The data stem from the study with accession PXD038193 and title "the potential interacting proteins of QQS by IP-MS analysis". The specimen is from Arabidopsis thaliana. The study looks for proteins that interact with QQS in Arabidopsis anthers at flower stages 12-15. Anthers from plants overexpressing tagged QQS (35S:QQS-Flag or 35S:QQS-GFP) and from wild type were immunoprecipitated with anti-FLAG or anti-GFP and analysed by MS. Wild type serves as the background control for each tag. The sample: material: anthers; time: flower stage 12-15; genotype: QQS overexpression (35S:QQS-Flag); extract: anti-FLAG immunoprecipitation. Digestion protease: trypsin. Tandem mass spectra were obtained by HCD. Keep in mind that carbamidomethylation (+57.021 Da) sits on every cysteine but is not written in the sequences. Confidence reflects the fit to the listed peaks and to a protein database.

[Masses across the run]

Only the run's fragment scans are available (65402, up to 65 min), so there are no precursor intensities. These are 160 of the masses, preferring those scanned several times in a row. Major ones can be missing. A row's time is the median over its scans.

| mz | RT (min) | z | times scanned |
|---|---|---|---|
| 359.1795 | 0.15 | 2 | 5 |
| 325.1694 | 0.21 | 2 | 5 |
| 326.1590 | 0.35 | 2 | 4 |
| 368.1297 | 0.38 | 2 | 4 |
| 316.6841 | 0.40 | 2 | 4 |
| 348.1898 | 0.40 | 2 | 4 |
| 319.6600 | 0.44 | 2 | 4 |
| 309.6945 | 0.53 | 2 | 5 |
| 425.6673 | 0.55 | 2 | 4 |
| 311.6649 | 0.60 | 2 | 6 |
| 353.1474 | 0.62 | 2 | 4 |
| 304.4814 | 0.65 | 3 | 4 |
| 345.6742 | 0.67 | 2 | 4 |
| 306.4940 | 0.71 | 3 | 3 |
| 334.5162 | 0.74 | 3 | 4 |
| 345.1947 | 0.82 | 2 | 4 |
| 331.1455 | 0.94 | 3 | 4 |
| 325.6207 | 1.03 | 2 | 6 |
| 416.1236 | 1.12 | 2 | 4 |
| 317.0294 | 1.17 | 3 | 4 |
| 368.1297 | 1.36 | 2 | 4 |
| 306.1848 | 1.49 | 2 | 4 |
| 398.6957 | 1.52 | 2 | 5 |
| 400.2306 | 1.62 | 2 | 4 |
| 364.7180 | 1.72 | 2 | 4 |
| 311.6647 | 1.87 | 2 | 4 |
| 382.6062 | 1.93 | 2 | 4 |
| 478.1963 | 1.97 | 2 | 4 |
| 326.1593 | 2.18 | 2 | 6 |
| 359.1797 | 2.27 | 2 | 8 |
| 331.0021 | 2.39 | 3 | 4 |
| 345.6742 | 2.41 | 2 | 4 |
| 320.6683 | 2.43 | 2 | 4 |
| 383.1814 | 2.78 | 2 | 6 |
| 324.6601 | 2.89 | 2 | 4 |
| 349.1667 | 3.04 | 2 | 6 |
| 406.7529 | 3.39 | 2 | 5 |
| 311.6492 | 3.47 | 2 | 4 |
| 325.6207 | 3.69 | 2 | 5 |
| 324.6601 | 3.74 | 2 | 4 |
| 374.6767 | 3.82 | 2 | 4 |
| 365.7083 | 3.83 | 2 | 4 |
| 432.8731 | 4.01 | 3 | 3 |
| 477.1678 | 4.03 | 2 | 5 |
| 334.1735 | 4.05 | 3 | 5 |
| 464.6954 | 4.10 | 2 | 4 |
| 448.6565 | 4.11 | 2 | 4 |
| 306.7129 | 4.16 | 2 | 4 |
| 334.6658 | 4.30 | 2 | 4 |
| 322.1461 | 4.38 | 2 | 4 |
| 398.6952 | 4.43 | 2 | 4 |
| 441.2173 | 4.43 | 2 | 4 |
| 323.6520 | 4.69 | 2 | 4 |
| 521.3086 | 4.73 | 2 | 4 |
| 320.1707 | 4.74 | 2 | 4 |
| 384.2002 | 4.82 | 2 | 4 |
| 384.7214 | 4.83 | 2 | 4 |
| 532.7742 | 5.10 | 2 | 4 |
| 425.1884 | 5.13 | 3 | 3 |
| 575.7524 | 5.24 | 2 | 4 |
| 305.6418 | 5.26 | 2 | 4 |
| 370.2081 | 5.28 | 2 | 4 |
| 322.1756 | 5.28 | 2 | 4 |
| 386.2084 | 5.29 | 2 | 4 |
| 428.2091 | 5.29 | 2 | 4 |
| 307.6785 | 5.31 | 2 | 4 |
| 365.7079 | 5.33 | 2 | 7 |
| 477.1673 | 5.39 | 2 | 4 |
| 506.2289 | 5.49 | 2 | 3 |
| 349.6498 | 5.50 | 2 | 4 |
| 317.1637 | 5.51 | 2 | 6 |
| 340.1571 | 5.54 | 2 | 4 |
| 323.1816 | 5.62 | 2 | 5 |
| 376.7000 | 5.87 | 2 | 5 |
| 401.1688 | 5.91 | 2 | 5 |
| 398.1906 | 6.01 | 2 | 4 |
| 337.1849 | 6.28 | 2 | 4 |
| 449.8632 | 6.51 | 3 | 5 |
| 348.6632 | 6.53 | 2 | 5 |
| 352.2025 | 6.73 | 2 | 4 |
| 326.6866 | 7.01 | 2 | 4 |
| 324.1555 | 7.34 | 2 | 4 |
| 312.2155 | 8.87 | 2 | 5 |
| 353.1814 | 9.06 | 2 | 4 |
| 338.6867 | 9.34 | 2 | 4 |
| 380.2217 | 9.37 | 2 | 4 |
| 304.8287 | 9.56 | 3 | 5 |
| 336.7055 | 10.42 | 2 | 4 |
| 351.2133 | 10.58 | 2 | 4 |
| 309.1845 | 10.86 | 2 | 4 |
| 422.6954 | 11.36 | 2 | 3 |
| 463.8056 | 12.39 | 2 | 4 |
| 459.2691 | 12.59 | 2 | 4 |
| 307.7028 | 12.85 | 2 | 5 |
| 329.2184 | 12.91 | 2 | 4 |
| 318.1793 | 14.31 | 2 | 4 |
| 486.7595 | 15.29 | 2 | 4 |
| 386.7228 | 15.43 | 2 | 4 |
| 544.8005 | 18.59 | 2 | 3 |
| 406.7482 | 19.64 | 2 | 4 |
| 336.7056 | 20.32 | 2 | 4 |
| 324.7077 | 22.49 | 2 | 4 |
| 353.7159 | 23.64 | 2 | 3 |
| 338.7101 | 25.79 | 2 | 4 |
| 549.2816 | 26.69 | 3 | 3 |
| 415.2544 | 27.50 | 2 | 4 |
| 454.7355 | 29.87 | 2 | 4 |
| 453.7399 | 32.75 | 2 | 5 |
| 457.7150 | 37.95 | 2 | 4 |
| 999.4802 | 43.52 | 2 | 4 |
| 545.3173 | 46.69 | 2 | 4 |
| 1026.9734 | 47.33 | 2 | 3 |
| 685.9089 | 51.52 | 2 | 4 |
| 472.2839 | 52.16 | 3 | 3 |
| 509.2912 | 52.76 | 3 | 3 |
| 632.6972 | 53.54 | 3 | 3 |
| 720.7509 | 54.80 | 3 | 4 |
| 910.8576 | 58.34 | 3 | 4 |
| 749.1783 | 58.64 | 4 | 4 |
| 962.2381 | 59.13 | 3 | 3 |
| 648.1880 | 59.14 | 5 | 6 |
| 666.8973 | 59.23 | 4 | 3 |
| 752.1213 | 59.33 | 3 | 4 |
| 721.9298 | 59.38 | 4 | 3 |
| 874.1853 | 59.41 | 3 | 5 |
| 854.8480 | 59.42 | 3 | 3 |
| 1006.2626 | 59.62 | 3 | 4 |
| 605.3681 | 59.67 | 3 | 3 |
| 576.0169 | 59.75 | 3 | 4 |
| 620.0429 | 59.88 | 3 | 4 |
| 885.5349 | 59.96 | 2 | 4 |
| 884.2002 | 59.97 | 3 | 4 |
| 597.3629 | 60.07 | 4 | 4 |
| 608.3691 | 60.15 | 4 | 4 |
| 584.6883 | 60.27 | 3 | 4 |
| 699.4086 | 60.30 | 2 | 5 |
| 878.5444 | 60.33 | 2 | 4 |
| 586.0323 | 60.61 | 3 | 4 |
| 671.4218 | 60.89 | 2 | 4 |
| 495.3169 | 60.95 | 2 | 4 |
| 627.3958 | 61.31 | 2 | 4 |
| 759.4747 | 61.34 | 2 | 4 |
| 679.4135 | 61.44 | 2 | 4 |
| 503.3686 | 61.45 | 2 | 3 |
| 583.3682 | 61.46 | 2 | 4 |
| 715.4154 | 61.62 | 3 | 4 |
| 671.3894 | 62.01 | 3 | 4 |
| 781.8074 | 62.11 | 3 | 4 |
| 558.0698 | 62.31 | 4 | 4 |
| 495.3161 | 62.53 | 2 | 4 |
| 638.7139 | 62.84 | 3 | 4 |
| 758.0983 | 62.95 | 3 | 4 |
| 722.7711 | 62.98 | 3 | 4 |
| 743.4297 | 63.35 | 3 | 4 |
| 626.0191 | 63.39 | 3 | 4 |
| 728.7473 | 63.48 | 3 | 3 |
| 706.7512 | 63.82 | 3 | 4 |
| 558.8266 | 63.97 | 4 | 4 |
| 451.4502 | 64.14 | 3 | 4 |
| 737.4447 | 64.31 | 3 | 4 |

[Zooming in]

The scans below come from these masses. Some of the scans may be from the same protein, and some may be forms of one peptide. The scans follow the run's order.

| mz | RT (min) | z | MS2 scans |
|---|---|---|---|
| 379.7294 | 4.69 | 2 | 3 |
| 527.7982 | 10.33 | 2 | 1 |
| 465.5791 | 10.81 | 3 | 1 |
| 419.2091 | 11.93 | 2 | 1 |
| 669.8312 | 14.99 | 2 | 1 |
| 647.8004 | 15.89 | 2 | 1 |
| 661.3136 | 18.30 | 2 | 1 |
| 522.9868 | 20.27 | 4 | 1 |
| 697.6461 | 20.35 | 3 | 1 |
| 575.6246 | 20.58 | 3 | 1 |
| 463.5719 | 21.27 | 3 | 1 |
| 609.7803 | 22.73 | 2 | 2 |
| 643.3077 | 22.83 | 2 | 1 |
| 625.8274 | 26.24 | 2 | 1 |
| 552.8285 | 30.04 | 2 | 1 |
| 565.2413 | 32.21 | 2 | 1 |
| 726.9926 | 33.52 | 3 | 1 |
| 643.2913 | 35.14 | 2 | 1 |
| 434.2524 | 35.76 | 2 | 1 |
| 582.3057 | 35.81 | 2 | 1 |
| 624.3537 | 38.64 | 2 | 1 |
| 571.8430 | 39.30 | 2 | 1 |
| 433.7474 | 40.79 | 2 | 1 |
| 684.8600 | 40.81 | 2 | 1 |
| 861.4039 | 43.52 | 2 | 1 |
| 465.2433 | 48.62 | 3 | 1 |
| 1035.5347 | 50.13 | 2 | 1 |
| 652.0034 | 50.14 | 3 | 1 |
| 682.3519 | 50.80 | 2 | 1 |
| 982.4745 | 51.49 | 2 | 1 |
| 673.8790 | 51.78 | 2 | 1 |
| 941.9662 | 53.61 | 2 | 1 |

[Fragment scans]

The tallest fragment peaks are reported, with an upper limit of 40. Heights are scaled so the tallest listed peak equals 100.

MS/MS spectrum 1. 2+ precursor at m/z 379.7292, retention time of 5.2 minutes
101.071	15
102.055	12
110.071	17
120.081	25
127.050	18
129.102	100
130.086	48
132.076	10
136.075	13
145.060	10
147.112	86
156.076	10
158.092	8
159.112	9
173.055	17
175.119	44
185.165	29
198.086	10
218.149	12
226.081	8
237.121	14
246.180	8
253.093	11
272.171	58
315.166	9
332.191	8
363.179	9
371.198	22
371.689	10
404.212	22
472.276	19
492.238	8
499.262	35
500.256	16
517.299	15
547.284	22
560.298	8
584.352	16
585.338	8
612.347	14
Annotation: no ion series assigned
Leading candidate: no reliable match

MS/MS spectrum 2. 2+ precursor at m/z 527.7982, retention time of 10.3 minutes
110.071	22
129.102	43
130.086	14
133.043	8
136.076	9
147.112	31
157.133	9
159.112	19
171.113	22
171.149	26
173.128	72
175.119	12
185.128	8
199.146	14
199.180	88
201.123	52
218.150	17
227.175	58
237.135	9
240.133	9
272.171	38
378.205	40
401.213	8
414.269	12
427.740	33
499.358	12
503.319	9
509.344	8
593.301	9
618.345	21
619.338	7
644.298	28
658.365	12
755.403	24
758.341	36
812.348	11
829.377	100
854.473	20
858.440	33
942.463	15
Annotation:
- a_2, 173.128
- b_2, 201.123
- y_1-H2O, 129.102
- y_1, 147.112
- y_2, 218.150
- y_1-NH3, 130.086
Leading candidate: TVDVDLPPAK
Match probability: 0.35
Also possible: something else (confidence 0.65)
From: DNA polymerase alpha subunit B (Q9FXC8), if the peptide is right
Further peaks fit a co-eluting peptide: ILANGGEEPR (2+), giving y_1 175.119, b_2 227.175, y_2 272.171, y_3 401.213, y_6 644.298, y_7 758.341, y_8 829.377, y_9 942.463

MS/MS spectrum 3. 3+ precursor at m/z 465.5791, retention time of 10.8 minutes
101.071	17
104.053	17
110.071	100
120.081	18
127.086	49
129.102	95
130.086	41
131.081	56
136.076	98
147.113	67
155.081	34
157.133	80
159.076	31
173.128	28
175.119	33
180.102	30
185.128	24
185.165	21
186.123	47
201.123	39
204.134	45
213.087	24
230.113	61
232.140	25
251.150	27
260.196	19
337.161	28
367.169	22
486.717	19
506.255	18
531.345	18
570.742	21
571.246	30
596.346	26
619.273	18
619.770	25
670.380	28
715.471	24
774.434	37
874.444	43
Annotation:
- Imm-H, 110.071
- y_1-H2O, 129.102
- a_2, 157.133
- y_1, 147.113
- y_8, 874.444
- y_1-NH3, 130.086
- int AQH, 337.161
- b_2, 185.128
- y_9^2, 506.255
- Imm-Q, 101.071
Leading candidate: ALAQHPVVNASCK
Match probability: 0.80
Also possible: something else (confidence 0.20)
From: Dihydrolipoyllysine-residue acetyltransferase component 4 of pyruvate dehydrogenase complex, chloroplastic (LTA2, Q9SQI8), if the peptide is right

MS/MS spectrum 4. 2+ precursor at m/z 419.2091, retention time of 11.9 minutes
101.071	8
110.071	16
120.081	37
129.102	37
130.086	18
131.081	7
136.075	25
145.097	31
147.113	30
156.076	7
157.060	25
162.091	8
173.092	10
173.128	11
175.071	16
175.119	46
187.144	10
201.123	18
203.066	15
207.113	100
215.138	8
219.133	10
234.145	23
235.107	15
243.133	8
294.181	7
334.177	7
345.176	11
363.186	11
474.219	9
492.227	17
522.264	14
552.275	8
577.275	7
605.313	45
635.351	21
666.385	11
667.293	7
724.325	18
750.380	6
Annotation:
- y_1-H2O, 129.102
- Imm-F, 120.081
- y_1, 147.113
- y_5, 635.351
- y_1-NH3, 130.086
- a_2, 175.071
- b_2, 203.066
- y_4, 522.264
- y_2, 294.181
- y_6, 750.380
Leading candidate: SDLNNFK
Match probability: 0.98
From: Vesicle transport v-SNARE 11 (VTI11, Q9SEL6) (or a close relative)

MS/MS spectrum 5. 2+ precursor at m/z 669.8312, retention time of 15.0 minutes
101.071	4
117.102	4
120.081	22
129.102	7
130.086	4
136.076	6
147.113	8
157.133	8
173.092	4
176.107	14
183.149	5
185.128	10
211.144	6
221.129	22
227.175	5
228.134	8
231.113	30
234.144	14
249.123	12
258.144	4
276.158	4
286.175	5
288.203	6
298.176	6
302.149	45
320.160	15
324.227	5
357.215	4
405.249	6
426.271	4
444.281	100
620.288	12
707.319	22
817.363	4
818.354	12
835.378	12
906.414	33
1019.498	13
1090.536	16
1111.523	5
Annotation:
- b_7-H2O, 818.354
- y_11^2, 620.288
- b_2, 228.134
- y_1, 147.113
- y_1-H2O, 129.102
- Imm-Y, 136.076
- y_10, 1111.523
- Imm-Q, 101.071
- y_3-NH3, 258.144
- y_1-NH3, 130.086
Leading candidate: VQETYQSDLGAK
Match probability: 0.90
From: Protein argonaute 9 (AGO9, Q84VQ0)

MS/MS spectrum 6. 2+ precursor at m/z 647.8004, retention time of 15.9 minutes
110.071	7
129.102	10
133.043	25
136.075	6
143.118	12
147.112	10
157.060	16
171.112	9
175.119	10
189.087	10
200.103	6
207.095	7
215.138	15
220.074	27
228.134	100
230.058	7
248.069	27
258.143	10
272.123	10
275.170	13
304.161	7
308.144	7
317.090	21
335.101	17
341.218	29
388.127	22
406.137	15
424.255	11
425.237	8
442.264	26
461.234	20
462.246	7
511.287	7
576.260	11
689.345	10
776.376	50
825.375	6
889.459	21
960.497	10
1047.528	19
Annotation:
- y_7, 776.376
- b_2, 248.069
- a_2, 220.074
- a_1, 133.043
- b_4-H2O, 388.127
- b_3-H2O, 317.090
- y_8, 889.459
- y_4, 461.234
- y_10, 1047.528
- b_3, 335.101
- b_4, 406.137
- y_2, 275.170
- y_5, 576.260
- y_1, 147.112
- y_2-NH3, 258.143
- y_1-H2O, 129.102
- y_9, 960.497
- y_6, 689.345
- b_2-H2O, 230.058
Leading candidate: CSSAISLDGEQK
Match probability: 0.99
From: Vesicle transport v-SNARE 11 (VTI11, Q9SEL6)

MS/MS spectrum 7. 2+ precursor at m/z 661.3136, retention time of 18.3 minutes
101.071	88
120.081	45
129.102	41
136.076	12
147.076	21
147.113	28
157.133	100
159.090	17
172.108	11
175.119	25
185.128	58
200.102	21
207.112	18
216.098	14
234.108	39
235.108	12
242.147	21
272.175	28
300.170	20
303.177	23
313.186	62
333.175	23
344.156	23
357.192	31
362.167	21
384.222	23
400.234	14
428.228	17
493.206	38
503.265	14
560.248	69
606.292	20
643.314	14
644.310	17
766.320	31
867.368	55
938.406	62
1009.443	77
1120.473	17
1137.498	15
Annotation:
- a_2, 157.133
- Imm-Q, 101.071
- y_9, 1009.443
- y_10-H2O^2, 560.248
- b_3, 313.186
- y_8, 938.406
- b_2, 185.128
- y_7, 867.368
- y_1-H2O, 129.102
- y_4, 493.206
- y_6, 766.320
- y_1, 147.113
- y_3, 333.175
- b_4, 384.222
- int LQ, 242.147
- int QA, 200.102
- y_5, 606.292
- y_10-NH3, 1120.473
- y_10, 1137.498
- int QA-CO, 172.108
Leading candidate: ALQAATCLCGEK
Match probability: 0.99
From: Delta-aminolevulinic acid dehydratase 1, chloroplastic (HEMB1, Q9SFH9)

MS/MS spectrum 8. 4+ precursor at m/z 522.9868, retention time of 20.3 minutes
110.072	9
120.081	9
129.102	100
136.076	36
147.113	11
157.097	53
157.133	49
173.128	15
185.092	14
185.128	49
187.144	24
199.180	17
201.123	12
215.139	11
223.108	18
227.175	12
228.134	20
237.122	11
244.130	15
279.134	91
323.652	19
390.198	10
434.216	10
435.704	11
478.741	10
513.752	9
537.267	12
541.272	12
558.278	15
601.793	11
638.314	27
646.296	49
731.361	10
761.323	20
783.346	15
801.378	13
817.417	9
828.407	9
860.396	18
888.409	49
Annotation:
- y_1-H2O, 129.102
- Imm-Y, 136.076
- y_10^2, 558.278
- y_5, 541.272
- y_11^2, 601.793
- y_1, 147.113
- y_7, 817.417
- Imm-H, 110.072
Leading candidate: CTHGGCTISPSNYIAHEGK
Match probability: 0.90
From: LIM domain-containing protein WLIM1 (WLIM1, Q94JX5)

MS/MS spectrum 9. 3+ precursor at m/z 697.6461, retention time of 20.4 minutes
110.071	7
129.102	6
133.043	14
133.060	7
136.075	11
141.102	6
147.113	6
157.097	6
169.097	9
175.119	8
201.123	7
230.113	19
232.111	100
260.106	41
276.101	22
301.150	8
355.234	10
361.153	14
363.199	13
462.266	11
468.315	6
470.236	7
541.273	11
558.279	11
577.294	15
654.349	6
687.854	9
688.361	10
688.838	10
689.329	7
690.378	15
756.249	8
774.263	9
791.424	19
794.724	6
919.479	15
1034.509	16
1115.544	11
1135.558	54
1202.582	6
Annotation:
- a_1, 133.043
- y_10, 1115.544
- Imm-Y, 136.075
- y_5, 541.273
- y_10^2, 558.279
- b_7, 774.263
- b_7-H2O, 756.249
- Imm-H, 110.071
- y_4, 470.236
- y_1-H2O, 129.102
- y_6, 654.349
- y_1, 147.113
- y_11, 1202.582
Leading candidate: CTHGGCTISPSNYIAHEGK with an M+2 precursor
Match probability: 0.90
From: LIM domain-containing protein WLIM1 (WLIM1, Q94JX5)

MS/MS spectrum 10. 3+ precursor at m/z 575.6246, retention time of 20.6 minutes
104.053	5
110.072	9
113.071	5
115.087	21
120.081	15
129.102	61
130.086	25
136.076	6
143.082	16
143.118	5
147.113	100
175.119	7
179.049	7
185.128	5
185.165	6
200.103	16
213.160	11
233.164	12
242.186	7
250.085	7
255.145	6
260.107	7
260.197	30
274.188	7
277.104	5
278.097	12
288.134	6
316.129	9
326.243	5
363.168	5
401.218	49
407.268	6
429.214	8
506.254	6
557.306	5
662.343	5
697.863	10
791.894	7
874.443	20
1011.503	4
Annotation:
- y_1, 147.113
- y_1-H2O, 129.102
- y_1-NH3, 130.086
- a_2, 115.087
- y_8, 874.443
- b_2, 143.082
- b_3, 200.103
- y_13^2, 697.863
- Imm-H, 110.072
- y_8-NH3^2, 429.214
- int AGM, 260.107
- y_15^2, 791.894
- y_9^2, 506.254
- int AL, 185.128
- y_12^2, 662.343
- Imm-M, 104.053
- y_9, 1011.503
Leading candidate: AAGMALAQHPVVNASCK
Match probability: 0.90
From: Dihydrolipoyllysine-residue acetyltransferase component 4 of pyruvate dehydrogenase complex, chloroplastic (LTA2, Q9SQI8)

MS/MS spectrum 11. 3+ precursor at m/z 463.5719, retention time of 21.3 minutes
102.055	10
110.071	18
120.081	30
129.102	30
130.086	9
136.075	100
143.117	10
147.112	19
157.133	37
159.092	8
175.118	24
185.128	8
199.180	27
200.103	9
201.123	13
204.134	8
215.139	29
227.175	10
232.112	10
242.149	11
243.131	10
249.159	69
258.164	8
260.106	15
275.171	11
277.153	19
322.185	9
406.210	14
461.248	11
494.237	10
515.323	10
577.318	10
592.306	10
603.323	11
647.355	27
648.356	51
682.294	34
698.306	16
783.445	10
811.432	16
Annotation:
- Imm-Y, 136.075
- y_1, 175.118
- Imm-H, 110.071
- a_2, 201.123
- Imm-E, 102.055
Leading candidate: VEEAGLHLYSNR with an M+1 precursor
Match probability: 0.25
Also possible: ALVVICGQPCSGK (confidence 0.15); something else (confidence 0.60)
More than one peptide fits the precursor and some of the fragments.
From: DNA polymerase alpha subunit B (Q9FXC8), if the peptide is right

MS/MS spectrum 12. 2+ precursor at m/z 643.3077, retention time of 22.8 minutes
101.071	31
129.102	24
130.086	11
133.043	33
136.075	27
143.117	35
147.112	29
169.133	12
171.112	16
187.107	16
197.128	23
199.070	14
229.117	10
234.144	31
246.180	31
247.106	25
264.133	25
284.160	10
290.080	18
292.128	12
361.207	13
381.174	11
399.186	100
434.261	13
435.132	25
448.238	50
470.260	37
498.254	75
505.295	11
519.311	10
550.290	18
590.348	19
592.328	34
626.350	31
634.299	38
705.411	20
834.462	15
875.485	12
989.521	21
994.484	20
Annotation:
- parent-H2O^2, 634.299
- y_6, 592.328
- Imm-C(cam), 133.043
- a_1, 101.071
- y_2, 234.144
- y_1, 147.112
- Imm-Y, 136.075
- b_3-NH3, 435.132
- a_2, 264.133
- y_1-H2O, 129.102
- y_9, 994.484
- y_7, 705.411
- y_8, 834.462
- y_4, 434.261
- b_2, 292.128
- y_5, 505.295
- y_1-NH3, 130.086
Leading candidate: QYCELSASLSK
Match probability: 0.99
From: Vesicle transport v-SNARE 11 (VTI11, Q9SEL6)

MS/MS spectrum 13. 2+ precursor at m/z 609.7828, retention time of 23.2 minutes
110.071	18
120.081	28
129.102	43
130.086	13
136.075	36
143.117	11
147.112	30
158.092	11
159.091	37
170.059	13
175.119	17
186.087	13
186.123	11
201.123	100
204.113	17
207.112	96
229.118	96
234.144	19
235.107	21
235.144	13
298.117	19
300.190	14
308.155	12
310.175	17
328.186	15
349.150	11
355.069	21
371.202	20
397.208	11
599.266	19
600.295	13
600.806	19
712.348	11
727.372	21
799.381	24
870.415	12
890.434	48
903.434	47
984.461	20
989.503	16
Annotation:
- a_2, 207.112
- y_1-H2O, 129.102
- Imm-Y, 136.075
- y_1, 147.112
- Imm-F, 120.081
- y_7, 799.381
- b_2, 235.107
- y_9, 984.461
- y_5, 599.266
- y_2, 234.144
- y_1-NH3, 130.086
- y_8, 870.415
- b_3, 349.150
- y_3, 397.208
- y_6, 712.348
Leading candidate: SFNASISDYSK
Match probability: 0.99
From: PROP1-like PPR domain-containing protein (At1g19520, A0A654ECT9)
Further peaks fit a co-eluting peptide: DLVYNELHSK (2+), giving b_2 229.118, b_3 328.186, y_3 371.202, y_6 727.372, y_7 890.434, y_8 989.503

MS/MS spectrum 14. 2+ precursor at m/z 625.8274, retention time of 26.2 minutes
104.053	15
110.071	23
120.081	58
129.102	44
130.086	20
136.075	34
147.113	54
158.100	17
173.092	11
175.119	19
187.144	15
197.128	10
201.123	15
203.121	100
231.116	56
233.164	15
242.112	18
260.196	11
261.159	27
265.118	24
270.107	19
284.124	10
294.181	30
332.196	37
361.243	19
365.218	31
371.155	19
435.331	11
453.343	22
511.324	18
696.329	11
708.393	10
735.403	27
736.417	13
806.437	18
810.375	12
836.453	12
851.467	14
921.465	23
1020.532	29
Annotation:
- a_2, 203.121
- b_2, 231.116
- y_1, 147.113
- y_1-H2O, 129.102
- Imm-Y, 136.075
- y_10, 1020.532
- y_7, 735.403
- y_9, 921.465
- y_1-NH3, 130.086
- y_8, 806.437
- Imm-M, 104.053
- int DAP, 284.124
Leading candidate: MVVDAPASVAYK
Match probability: 0.90
From: Polyketide cyclase/dehydrase and lipid transport superfamily protein (At1g02470, F4HXI8)

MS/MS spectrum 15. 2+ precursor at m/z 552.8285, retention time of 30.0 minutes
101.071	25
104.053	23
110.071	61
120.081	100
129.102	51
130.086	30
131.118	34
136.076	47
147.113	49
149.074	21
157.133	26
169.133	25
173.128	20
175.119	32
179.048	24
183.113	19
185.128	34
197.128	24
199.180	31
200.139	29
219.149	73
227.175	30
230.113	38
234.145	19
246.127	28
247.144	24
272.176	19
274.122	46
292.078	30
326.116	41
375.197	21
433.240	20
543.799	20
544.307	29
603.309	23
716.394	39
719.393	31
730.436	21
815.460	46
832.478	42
Annotation:
- Imm-F, 120.081
- a_2, 219.149
- y_1-H2O, 129.102
- y_1, 147.113
- y_1-NH3, 130.086
- parent-NH3^2, 544.307
- Imm-Q, 101.071
- b_2, 247.144
- y_7, 730.436
- b_3, 375.197
- y_4, 433.240
Leading candidate: FVQALLTANK
Match probability: 0.90
From: Phytochrome B (PHYB, P14713)

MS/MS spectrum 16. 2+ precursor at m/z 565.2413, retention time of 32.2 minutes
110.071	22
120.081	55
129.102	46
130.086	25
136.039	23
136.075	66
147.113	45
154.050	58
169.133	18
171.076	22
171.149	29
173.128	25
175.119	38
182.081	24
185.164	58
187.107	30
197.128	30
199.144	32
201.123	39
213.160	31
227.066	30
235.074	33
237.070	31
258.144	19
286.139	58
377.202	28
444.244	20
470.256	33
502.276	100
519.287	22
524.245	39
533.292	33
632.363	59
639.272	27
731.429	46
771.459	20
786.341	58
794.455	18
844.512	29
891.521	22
Annotation:
- Imm-Y, 136.075
- y_6, 786.341
- Imm-F, 120.081
- y_4, 524.245
- y_1, 175.119
- b_2-H2O, 227.066
- y_5, 639.272
Leading candidate: [+42.0106]-SDVFDGYER
Match probability: 0.99
From: Vesicle transport v-SNARE 11 (VTI11, Q9SEL6)
Further peaks fit a co-eluting peptide: GDILVVGVTEK (2+), giving y_1 147.113, b_3 286.139, y_3 377.202, y_5 533.292, y_6 632.363, y_7 731.429, y_8 844.512

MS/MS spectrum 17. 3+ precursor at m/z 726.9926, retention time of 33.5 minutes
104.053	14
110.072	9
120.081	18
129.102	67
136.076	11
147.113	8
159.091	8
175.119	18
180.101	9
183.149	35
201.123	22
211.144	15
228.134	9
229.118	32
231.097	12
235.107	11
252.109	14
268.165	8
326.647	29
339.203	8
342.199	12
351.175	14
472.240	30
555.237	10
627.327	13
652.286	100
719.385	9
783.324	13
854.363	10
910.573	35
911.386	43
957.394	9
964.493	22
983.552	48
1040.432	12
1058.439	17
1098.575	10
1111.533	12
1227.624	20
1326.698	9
Annotation:
- y_5, 652.286
- y_8, 911.386
- y_5^2, 326.647
- y_1, 175.119
- Imm-F, 120.081
- b_9, 1058.439
- Imm-M, 104.053
- y_6, 783.324
- b_9-H2O, 1040.432
- Imm-Y, 136.076
- y_4, 555.237
- y_7, 854.363
- b_8, 957.394
- Imm-H, 110.072
- int PIG, 268.165
- int PIGA, 339.203
Leading candidate: FIHEGEEDTPIGAMPGCYR
Match probability: 0.90
From: Delta-aminolevulinic acid dehydratase 1, chloroplastic (HEMB1, Q9SFH9)

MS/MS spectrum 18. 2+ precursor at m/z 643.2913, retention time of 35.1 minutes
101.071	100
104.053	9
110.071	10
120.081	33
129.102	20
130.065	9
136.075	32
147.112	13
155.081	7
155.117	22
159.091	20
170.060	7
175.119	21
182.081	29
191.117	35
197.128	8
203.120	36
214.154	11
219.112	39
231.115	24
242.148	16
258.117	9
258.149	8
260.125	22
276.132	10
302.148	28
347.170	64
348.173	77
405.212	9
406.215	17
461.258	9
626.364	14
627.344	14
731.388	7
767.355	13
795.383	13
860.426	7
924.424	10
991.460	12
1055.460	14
Annotation:
- a_2, 203.120
- b_2, 231.115
- y_1, 175.119
- y_8, 1055.460
- y_6, 795.383
- y_8-CH4SO, 991.460
- y_7, 924.424
- Imm-M, 104.053
- y_6-CH4SO, 731.388
- y_7-CH4SO, 860.426
Leading candidate: VMMESLM[+15.9949]CLR
Match probability: 0.90
From: Delta-aminolevulinic acid dehydratase 1, chloroplastic (HEMB1, Q9SFH9)

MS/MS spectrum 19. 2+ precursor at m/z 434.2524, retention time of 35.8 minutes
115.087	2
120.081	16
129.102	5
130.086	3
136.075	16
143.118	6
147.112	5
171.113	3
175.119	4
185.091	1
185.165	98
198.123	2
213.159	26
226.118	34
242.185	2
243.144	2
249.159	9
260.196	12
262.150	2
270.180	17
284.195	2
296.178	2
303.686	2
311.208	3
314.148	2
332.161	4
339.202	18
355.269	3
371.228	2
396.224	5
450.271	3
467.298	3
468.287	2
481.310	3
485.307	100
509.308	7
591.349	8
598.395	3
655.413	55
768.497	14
Annotation:
- Imm-F, 120.081
- Imm-Y, 136.075
- y_2, 260.196
- a_2, 249.159
- y_5, 591.349
- y_1-H2O, 129.102
- y_1, 147.112
- y_1-NH3, 130.086
- y_5^2, 296.178
- y_2-H2O, 242.185
Leading candidate: YLPSFIK
Match probability: 0.85
Also possible: something else (confidence 0.15)
From: Dolichol-phosphate mannosyltransferase subunit 1 (DPMS1, Q9LM93)

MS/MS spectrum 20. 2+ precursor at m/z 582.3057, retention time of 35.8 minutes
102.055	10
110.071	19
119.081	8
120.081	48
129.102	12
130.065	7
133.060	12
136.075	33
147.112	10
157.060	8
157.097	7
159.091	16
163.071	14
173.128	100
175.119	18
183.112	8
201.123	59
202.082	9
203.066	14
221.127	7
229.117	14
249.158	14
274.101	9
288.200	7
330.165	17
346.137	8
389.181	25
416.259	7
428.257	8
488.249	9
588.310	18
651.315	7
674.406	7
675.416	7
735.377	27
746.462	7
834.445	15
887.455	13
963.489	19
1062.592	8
Annotation:
- a_2, 173.128
- b_2, 201.123
- Imm-F, 120.081
- y_6, 735.377
- y_8, 963.489
- y_1, 175.119
- y_5, 588.310
- b_3, 330.165
- y_7, 834.445
- int EV, 229.117
- Imm-E, 102.055
- b_2-H2O, 183.112
- y_2, 288.200
- y_3, 416.259
Leading candidate: SIEVFGDQIR
Match probability: 0.99
From: Phytochrome B (PHYB, P14713)

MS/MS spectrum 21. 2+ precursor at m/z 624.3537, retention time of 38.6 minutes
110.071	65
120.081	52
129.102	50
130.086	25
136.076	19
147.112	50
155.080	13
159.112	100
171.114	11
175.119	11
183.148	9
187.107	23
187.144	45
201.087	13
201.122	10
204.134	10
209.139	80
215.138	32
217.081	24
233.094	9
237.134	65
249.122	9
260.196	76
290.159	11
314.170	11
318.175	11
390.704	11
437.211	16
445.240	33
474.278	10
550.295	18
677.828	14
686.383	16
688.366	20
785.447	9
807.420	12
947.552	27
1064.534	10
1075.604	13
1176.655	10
Annotation:
- Imm-F, 120.081
- y_1, 147.112
- y_1-H2O, 129.102
- a_2, 187.144
- y_4, 445.240
- b_2, 215.138
- y_1-NH3, 130.086
- y_7, 686.383
- y_8, 785.447
Leading candidate: TLFTVGALPSNK
Match probability: 0.90
From: Protein argonaute 9 (AGO9, Q84VQ0)

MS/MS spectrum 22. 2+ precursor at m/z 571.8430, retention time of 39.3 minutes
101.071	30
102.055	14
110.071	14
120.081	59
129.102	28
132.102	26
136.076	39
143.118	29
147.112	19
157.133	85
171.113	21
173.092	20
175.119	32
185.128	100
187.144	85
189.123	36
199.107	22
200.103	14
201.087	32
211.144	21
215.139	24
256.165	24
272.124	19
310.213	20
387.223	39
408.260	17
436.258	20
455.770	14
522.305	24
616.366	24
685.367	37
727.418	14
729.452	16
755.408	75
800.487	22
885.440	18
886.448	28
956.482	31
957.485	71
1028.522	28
Annotation:
- a_2, 187.144
- Imm-Q, 101.071
- y_1-H2O, 129.102
- y_6, 616.366
- b_2, 215.139
- y_8, 800.487
- y_1, 147.112
- y_7, 729.452
- y_9-H2O^2, 455.770
- Imm-E, 102.055
Leading candidate: TLQALGVLEAK
Match probability: 0.99
From: PROP1-like PPR domain-containing protein (At1g19520, A0A654ECT9)
Further peaks fit a co-eluting peptide: LAAEAYSIFR (2+), giving y_1 175.119, b_2 185.128, b_3 256.165, y_4 522.305, y_5 685.367, y_7 885.440, y_8 956.482

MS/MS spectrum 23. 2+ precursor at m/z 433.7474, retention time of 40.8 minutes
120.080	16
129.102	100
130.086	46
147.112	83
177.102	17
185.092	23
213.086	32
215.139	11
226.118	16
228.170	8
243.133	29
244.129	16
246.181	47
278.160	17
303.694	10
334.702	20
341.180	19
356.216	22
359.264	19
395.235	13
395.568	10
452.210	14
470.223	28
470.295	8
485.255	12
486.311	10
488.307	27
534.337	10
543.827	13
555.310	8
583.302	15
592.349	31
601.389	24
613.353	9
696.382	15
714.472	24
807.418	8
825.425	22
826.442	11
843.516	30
Annotation: no ion series assigned
Leading candidate: none found
Some peaks fit a peptide that may have been co-isolated: IPDKEILEIVK (3+), giving y_1 147.112, y_2 246.181, y_3 359.264, y_4 488.307, y_5 601.389, y_6 714.472, y_7 843.516

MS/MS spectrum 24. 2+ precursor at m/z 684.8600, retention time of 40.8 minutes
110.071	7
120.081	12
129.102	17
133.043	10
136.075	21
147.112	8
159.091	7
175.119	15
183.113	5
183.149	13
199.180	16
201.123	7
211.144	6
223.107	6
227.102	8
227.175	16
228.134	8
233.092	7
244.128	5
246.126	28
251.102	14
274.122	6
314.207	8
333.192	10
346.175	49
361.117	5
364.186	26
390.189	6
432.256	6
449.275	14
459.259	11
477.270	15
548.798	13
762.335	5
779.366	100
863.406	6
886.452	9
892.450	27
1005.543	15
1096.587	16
Annotation:
- y_6, 779.366
- b_3-H2O, 346.175
- y_7, 892.450
- b_3, 364.186
- Imm-Y, 136.075
- int II, 227.175
- int II-CO, 199.180
- y_1, 175.119
- y_8, 1005.543
- b_4, 477.270
- b_2, 251.102
- a_4, 449.275
- int IP-CO, 183.149
- b_4-H2O, 459.259
- int SII, 314.207
- int SI, 201.123
- b_2-H2O, 233.092
- int IP, 211.144
- y_6^2, 390.189
- a_2, 223.107
- y_6-NH3, 762.335
- int SI-H2O, 183.113
Leading candidate: YSIIIPTYNER
Match probability: 0.99
From: Dolichol-phosphate mannosyltransferase subunit 1 (DPMS1, Q9LM93)

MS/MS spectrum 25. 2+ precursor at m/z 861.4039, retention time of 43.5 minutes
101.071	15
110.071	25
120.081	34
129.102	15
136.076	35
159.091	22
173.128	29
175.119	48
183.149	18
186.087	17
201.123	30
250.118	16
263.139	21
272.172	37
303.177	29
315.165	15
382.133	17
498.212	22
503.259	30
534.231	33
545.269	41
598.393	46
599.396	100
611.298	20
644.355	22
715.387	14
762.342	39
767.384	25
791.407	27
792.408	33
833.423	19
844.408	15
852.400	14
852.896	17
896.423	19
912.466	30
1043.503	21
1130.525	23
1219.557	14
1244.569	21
Annotation:
- y_1, 175.119
- Imm-Y, 136.076
- Imm-F, 120.081
- b_2, 201.123
- a_2, 173.128
- y_6, 767.384
- y_9, 1130.525
- y_3, 498.212
- y_10, 1244.569
- y_8, 1043.503
- y_4, 611.298
- y_7, 896.423
- parent-NH3^2, 852.896
- b_3, 315.165
- parent-H2O^2, 852.400
Leading candidate: LSNYNSFEGVLYCR
Match probability: 0.99
From: LIM domain-containing protein WLIM1 (WLIM1, Q94JX5)

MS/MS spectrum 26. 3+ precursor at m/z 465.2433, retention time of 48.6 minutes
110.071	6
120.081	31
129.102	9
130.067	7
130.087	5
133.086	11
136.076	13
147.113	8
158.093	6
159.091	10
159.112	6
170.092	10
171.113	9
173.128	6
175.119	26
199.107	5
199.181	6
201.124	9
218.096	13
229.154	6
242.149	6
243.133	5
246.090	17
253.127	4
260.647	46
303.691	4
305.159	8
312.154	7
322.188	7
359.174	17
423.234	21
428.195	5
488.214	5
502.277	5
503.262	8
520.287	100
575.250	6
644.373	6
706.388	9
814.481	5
Annotation:
- y_4, 520.287
- y_4^2, 260.647
- Imm-F, 120.081
- y_1, 175.119
- y_3, 423.234
- b_2, 246.090
- b_3, 359.174
- a_2, 218.096
- int SL, 201.124
- y_6, 706.388
- int PT-CO, 171.113
- y_2-NH3, 305.159
- y_4-NH3, 503.262
- y_2, 322.188
- int SL-CO, 173.128
- y_1-NH3, 158.093
- b_5, 575.250
- b_4, 488.214
- int IE, 243.133
- y_4-H2O, 502.277
- int PT, 199.107
Leading candidate: NMIESLSVPTFR
Match probability: 0.99
From: Dihydrolipoyllysine-residue acetyltransferase component 4 of pyruvate dehydrogenase complex, chloroplastic (LTA2, Q9SQI8)

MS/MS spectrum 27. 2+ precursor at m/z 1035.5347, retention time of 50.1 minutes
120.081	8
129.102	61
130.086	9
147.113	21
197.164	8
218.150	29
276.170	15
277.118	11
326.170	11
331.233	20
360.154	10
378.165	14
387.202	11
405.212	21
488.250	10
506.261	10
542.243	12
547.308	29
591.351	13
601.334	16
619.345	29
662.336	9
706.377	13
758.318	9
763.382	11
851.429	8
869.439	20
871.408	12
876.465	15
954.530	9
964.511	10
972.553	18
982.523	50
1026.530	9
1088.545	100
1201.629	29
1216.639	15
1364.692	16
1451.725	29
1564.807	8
Annotation:
- y_10, 1088.545
- y_1-H2O, 129.102
- b_8, 982.523
- b_5, 619.345
- y_11, 1201.629
- y_5, 547.308
- y_2, 218.150
- y_13, 1451.725
- b_3, 405.212
- y_1, 147.113
- b_7, 869.439
- y_3, 331.233
- y_12, 1364.692
- b_5-H2O, 601.334
- y_8, 876.465
- b_2, 276.170
- int FET, 378.165
- a_5, 591.351
- b_6, 706.377
- int PDLTD, 542.243
- b_3-H2O, 387.202
- int FE, 277.118
- y_7, 763.382
- int LPD, 326.170
- b_4-H2O, 488.250
- b_4, 506.261
- b_8-H2O, 964.511
- int FET-H2O, 360.154
- y_6, 662.336
- y_1-NH3, 130.086
- parent-H2O^2, 1026.530
- a_8, 954.530
- b_7-H2O, 851.429
- y_14, 1564.807
- Imm-F, 120.081
Leading candidate: KFETLSYLPDLTDSELAK
Match probability: 0.99
From: Ribulose bisphosphate carboxylase small subunit 1A, chloroplastic (RBCS-1A, P10795)

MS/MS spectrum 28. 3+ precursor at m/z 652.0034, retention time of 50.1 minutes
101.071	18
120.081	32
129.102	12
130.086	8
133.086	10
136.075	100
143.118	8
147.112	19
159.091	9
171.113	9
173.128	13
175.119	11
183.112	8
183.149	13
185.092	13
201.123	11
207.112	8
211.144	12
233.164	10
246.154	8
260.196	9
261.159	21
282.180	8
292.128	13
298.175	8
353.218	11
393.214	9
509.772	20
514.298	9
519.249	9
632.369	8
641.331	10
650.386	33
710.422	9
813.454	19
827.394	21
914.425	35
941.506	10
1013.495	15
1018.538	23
Annotation:
- Imm-Y, 136.075
- y_8, 914.425
- b_7, 650.386
- y_7, 827.394
- y_1, 147.112
- b_8, 813.454
- Imm-Q, 101.071
- y_9, 1013.495
- int YQ, 292.128
- int PL-CO, 183.149
- b_2, 185.092
- int PL, 211.144
- y_1-H2O, 129.102
- int PIAA, 353.218
- y_5, 641.331
- b_9, 941.506
- y_2, 260.196
- int PIA, 282.180
- b_3, 298.175
- b_7-H2O, 632.369
- y_1-NH3, 130.086
Leading candidate: SPLPIAAYQVSGEYSMIK
Match probability: 0.99
From: Delta-aminolevulinic acid dehydratase 1, chloroplastic (HEMB1, Q9SFH9)

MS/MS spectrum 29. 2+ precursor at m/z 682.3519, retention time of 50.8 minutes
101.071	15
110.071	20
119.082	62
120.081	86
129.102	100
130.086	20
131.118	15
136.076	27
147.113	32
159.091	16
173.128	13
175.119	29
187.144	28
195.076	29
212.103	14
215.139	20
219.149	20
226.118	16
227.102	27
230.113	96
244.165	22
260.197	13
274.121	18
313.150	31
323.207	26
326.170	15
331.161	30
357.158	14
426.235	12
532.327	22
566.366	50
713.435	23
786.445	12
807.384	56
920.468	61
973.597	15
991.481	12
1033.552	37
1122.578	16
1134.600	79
Annotation:
- b_2, 230.113
- y_9, 1134.600
- y_7, 920.468
- y_6, 807.384
- y_8, 1033.552
- b_3-H2O, 313.150
- b_3, 331.161
- y_1, 175.119
- y_4, 532.327
- Imm-Q, 101.071
- b_2-H2O, 212.103
- b_4-H2O, 426.235
Leading candidate: TQTLLCDMLLR
Match probability: 0.90
From: Phytochrome B (PHYB, P14713) (or a close relative)

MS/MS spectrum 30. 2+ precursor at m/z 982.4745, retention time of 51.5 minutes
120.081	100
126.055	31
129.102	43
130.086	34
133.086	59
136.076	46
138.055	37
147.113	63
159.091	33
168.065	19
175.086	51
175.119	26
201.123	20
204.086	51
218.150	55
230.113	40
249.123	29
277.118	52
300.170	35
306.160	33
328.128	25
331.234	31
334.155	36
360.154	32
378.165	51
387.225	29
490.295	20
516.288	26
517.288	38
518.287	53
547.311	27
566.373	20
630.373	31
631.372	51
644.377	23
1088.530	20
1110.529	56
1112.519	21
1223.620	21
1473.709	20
Compared with scan 27, this peptide measures about 106.12 Da lighter. Shared peaks include scan 27's y_1, y_2, y_3 and y_5.
Annotation:
- Imm-F, 120.081
- y_1, 147.113
- y_10, 1110.529
- y_2, 218.150
- b_2, 277.118
- b_3, 378.165
- Imm-Y, 136.076
- y_1-H2O, 129.102
- y_1-NH3, 130.086
- b_3-H2O, 360.154
- y_3, 331.234
- a_2, 249.123
- y_5, 547.311
- y_11, 1223.620
- y_13, 1473.709
- y_2-NH3, 201.123
Leading candidate: FETLSYLPDLTDSELAK with a sodium ion in place of a proton (+21.982 Da); the site is not settled
Match probability: 0.90
From: Ribulose bisphosphate carboxylase small subunit 1A, chloroplastic (RBCS-1A, P10795)

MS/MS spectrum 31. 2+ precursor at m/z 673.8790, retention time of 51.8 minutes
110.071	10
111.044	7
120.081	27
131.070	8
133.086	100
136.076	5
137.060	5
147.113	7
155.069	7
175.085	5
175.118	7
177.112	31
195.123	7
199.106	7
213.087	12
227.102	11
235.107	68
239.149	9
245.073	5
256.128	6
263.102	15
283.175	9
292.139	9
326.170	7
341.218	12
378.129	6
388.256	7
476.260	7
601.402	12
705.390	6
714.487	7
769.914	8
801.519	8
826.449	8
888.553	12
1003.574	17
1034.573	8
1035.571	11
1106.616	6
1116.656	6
Annotation:
- y_9, 1003.574
- y_8, 888.553
- y_5, 601.402
- b_2-H2O, 213.087
- y_7, 801.519
- b_3-H2O, 326.170
- y_6, 714.487
- y_1, 175.118
- y_10, 1116.656
Leading candidate: ETLDSSLSLLLR
Match probability: 0.99
From: Nuclear pore complex protein NUP107 (NUP107, Q8L748)

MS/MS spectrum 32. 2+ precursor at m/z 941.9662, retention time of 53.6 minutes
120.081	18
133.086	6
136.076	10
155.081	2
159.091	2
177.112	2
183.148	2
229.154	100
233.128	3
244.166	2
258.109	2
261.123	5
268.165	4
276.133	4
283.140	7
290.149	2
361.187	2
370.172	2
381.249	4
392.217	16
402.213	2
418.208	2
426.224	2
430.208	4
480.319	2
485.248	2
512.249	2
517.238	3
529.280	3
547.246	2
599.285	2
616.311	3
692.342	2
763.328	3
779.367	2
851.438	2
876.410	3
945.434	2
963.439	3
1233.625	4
Annotation:
- y_2, 229.154
- Imm-F, 120.081
- y_3, 392.217
- Imm-Y, 136.076
- int PAN, 283.140
- int YP, 261.123
- int PANF, 430.208
- int FQ, 276.133
- b_7, 763.328
- b_8, 876.410
- int PANFV, 529.280
- b_9, 963.439
- int YP-CO, 233.128
- b_5, 547.246
- int PANFVY, 692.342
- int SPAN, 370.172
- b_9-H2O, 945.434
- b_4, 418.208
- int QE, 258.109
- int NFV, 361.187
- b_3, 290.149
Leading candidate: AAFQETDISPANFVYPL
Match probability: 0.99
From: Delta-aminolevulinic acid dehydratase 1, chloroplastic (HEMB1, Q9SFH9)

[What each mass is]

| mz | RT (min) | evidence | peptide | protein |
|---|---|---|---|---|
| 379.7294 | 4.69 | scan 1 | not assigned | - |
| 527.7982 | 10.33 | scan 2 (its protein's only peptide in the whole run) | TVDVDLPPAK (only a guess) | DNA polymerase alpha subunit B (Q9FXC8), if the peptide is right (rests on one peptide) |
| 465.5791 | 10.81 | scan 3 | ALAQHPVVNASCK (uncertain) | LTA2, if the peptide is right |
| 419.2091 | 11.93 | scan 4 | SDLNNFK | VTI11 (or a close relative) |
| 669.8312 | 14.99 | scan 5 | VQETYQSDLGAK | AGO9 |
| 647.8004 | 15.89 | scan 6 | CSSAISLDGEQK | VTI11 |
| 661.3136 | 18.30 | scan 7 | ALQAATCLCGEK | HEMB1 |
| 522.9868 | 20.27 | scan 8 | CTHGGCTISPSNYIAHEGK | WLIM1 |
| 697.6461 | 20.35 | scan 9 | CTHGGCTISPSNYIAHEGK with an M+2 precursor | WLIM1 |
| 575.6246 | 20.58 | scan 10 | AAGMALAQHPVVNASCK | LTA2 |
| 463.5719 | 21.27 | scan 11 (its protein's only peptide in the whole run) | VEEAGLHLYSNR with an M+1 precursor (only a guess) | DNA polymerase alpha subunit B (Q9FXC8), if the peptide is right (rests on one peptide) |
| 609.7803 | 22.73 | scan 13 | SFNASISDYSK | PROP1-like PPR domain-containing protein (A0A654ECT9) |
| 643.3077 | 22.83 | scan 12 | QYCELSASLSK | VTI11 |
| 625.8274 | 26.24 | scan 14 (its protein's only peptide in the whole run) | MVVDAPASVAYK | Polyketide cyclase/dehydrase and lipid transport superfamily protein (F4HXI8) (rests on one peptide) |
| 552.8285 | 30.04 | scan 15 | FVQALLTANK | PHYB |
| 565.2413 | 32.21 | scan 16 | [+42.0106]-SDVFDGYER | VTI11 |
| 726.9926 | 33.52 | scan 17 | FIHEGEEDTPIGAMPGCYR | HEMB1 |
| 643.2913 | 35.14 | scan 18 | VMMESLM[+15.9949]CLR | HEMB1 |
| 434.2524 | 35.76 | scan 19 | YLPSFIK | DPMS1 |
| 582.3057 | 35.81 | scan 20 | SIEVFGDQIR | PHYB |
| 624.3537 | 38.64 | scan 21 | TLFTVGALPSNK | AGO9 |
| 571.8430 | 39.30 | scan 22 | TLQALGVLEAK | PROP1-like PPR domain-containing protein (A0A654ECT9) |
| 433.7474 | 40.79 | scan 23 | not assigned | - |
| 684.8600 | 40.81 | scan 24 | YSIIIPTYNER | DPMS1 |
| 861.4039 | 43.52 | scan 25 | LSNYNSFEGVLYCR | WLIM1 |
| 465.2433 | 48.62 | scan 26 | NMIESLSVPTFR | LTA2 |
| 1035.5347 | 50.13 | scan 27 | KFETLSYLPDLTDSELAK | RBCS-1A |
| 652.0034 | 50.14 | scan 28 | SPLPIAAYQVSGEYSMIK | HEMB1 |
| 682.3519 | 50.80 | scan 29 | TQTLLCDMLLR | PHYB (or a close relative) |
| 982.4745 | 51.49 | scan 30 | FETLSYLPDLTDSELAK, carrying a sodium ion in place of a proton (+21.982 Da) at an undetermined site | RBCS-1A |
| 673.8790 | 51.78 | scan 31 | ETLDSSLSLLLR | NUP107 |
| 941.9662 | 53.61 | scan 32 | AAFQETDISPANFVYPL | HEMB1 |

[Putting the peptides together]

- Scans 4, 6, 12 and 16: 4 peptides of Vesicle transport v-SNARE 11 (VTI11, Q9SEL6). These scans cover residues 2-21, 23-34 and 79-85 of its 221 residues. 1 of the peptides could also come from a close relative.
- Scans 5 and 21: 2 peptides of Protein argonaute 9 (AGO9, Q84VQ0). These scans cover residues 96-107 and 116-127 of its 896 residues.
- Scans 7, 17, 18, 28 and 32: 5 peptides of Delta-aminolevulinic acid dehydratase 1, chloroplastic (HEMB1, Q9SFH9). These scans cover residues 119-154, 367-384, 397-406 and 418-429 of its 430 residues.
- Scans 8, 9 and 25: 2 peptides of LIM domain-containing protein WLIM1 (WLIM1, Q94JX5). These scans cover residues 46-59 and 137-155 of its 190 residues.
- Scans 10 and 26: 2 peptides of Dihydrolipoyllysine-residue acetyltransferase component 4 of pyruvate dehydrogenase complex, chloroplastic (LTA2, Q9SQI8). These scans cover residues 274-285 and 316-332 of its 480 residues. Scan 3 may belong here too.
- Scans 13 and 22: 2 peptides of PROP1-like PPR domain-containing protein (At1g19520, A0A654ECT9). These scans cover residues 379-389 and 649-659 of its 725 residues.
- Scans 15, 20 and 29: 3 peptides of Phytochrome B (PHYB, P14713). These scans cover residues 447-457, 880-889 and 1034-1043 of its 1172 residues. 1 of the peptides could also come from a close relative.
- Scans 19 and 24: 2 peptides of Dolichol-phosphate mannosyltransferase subunit 1 (DPMS1, Q9LM93). These scans cover residues 15-25 and 113-119 of its 246 residues.
- Scans 27 and 30: 2 peptides of Ribulose bisphosphate carboxylase small subunit 1A, chloroplastic (RBCS-1A, P10795). These scans cover residues 66-83 of its 180 residues.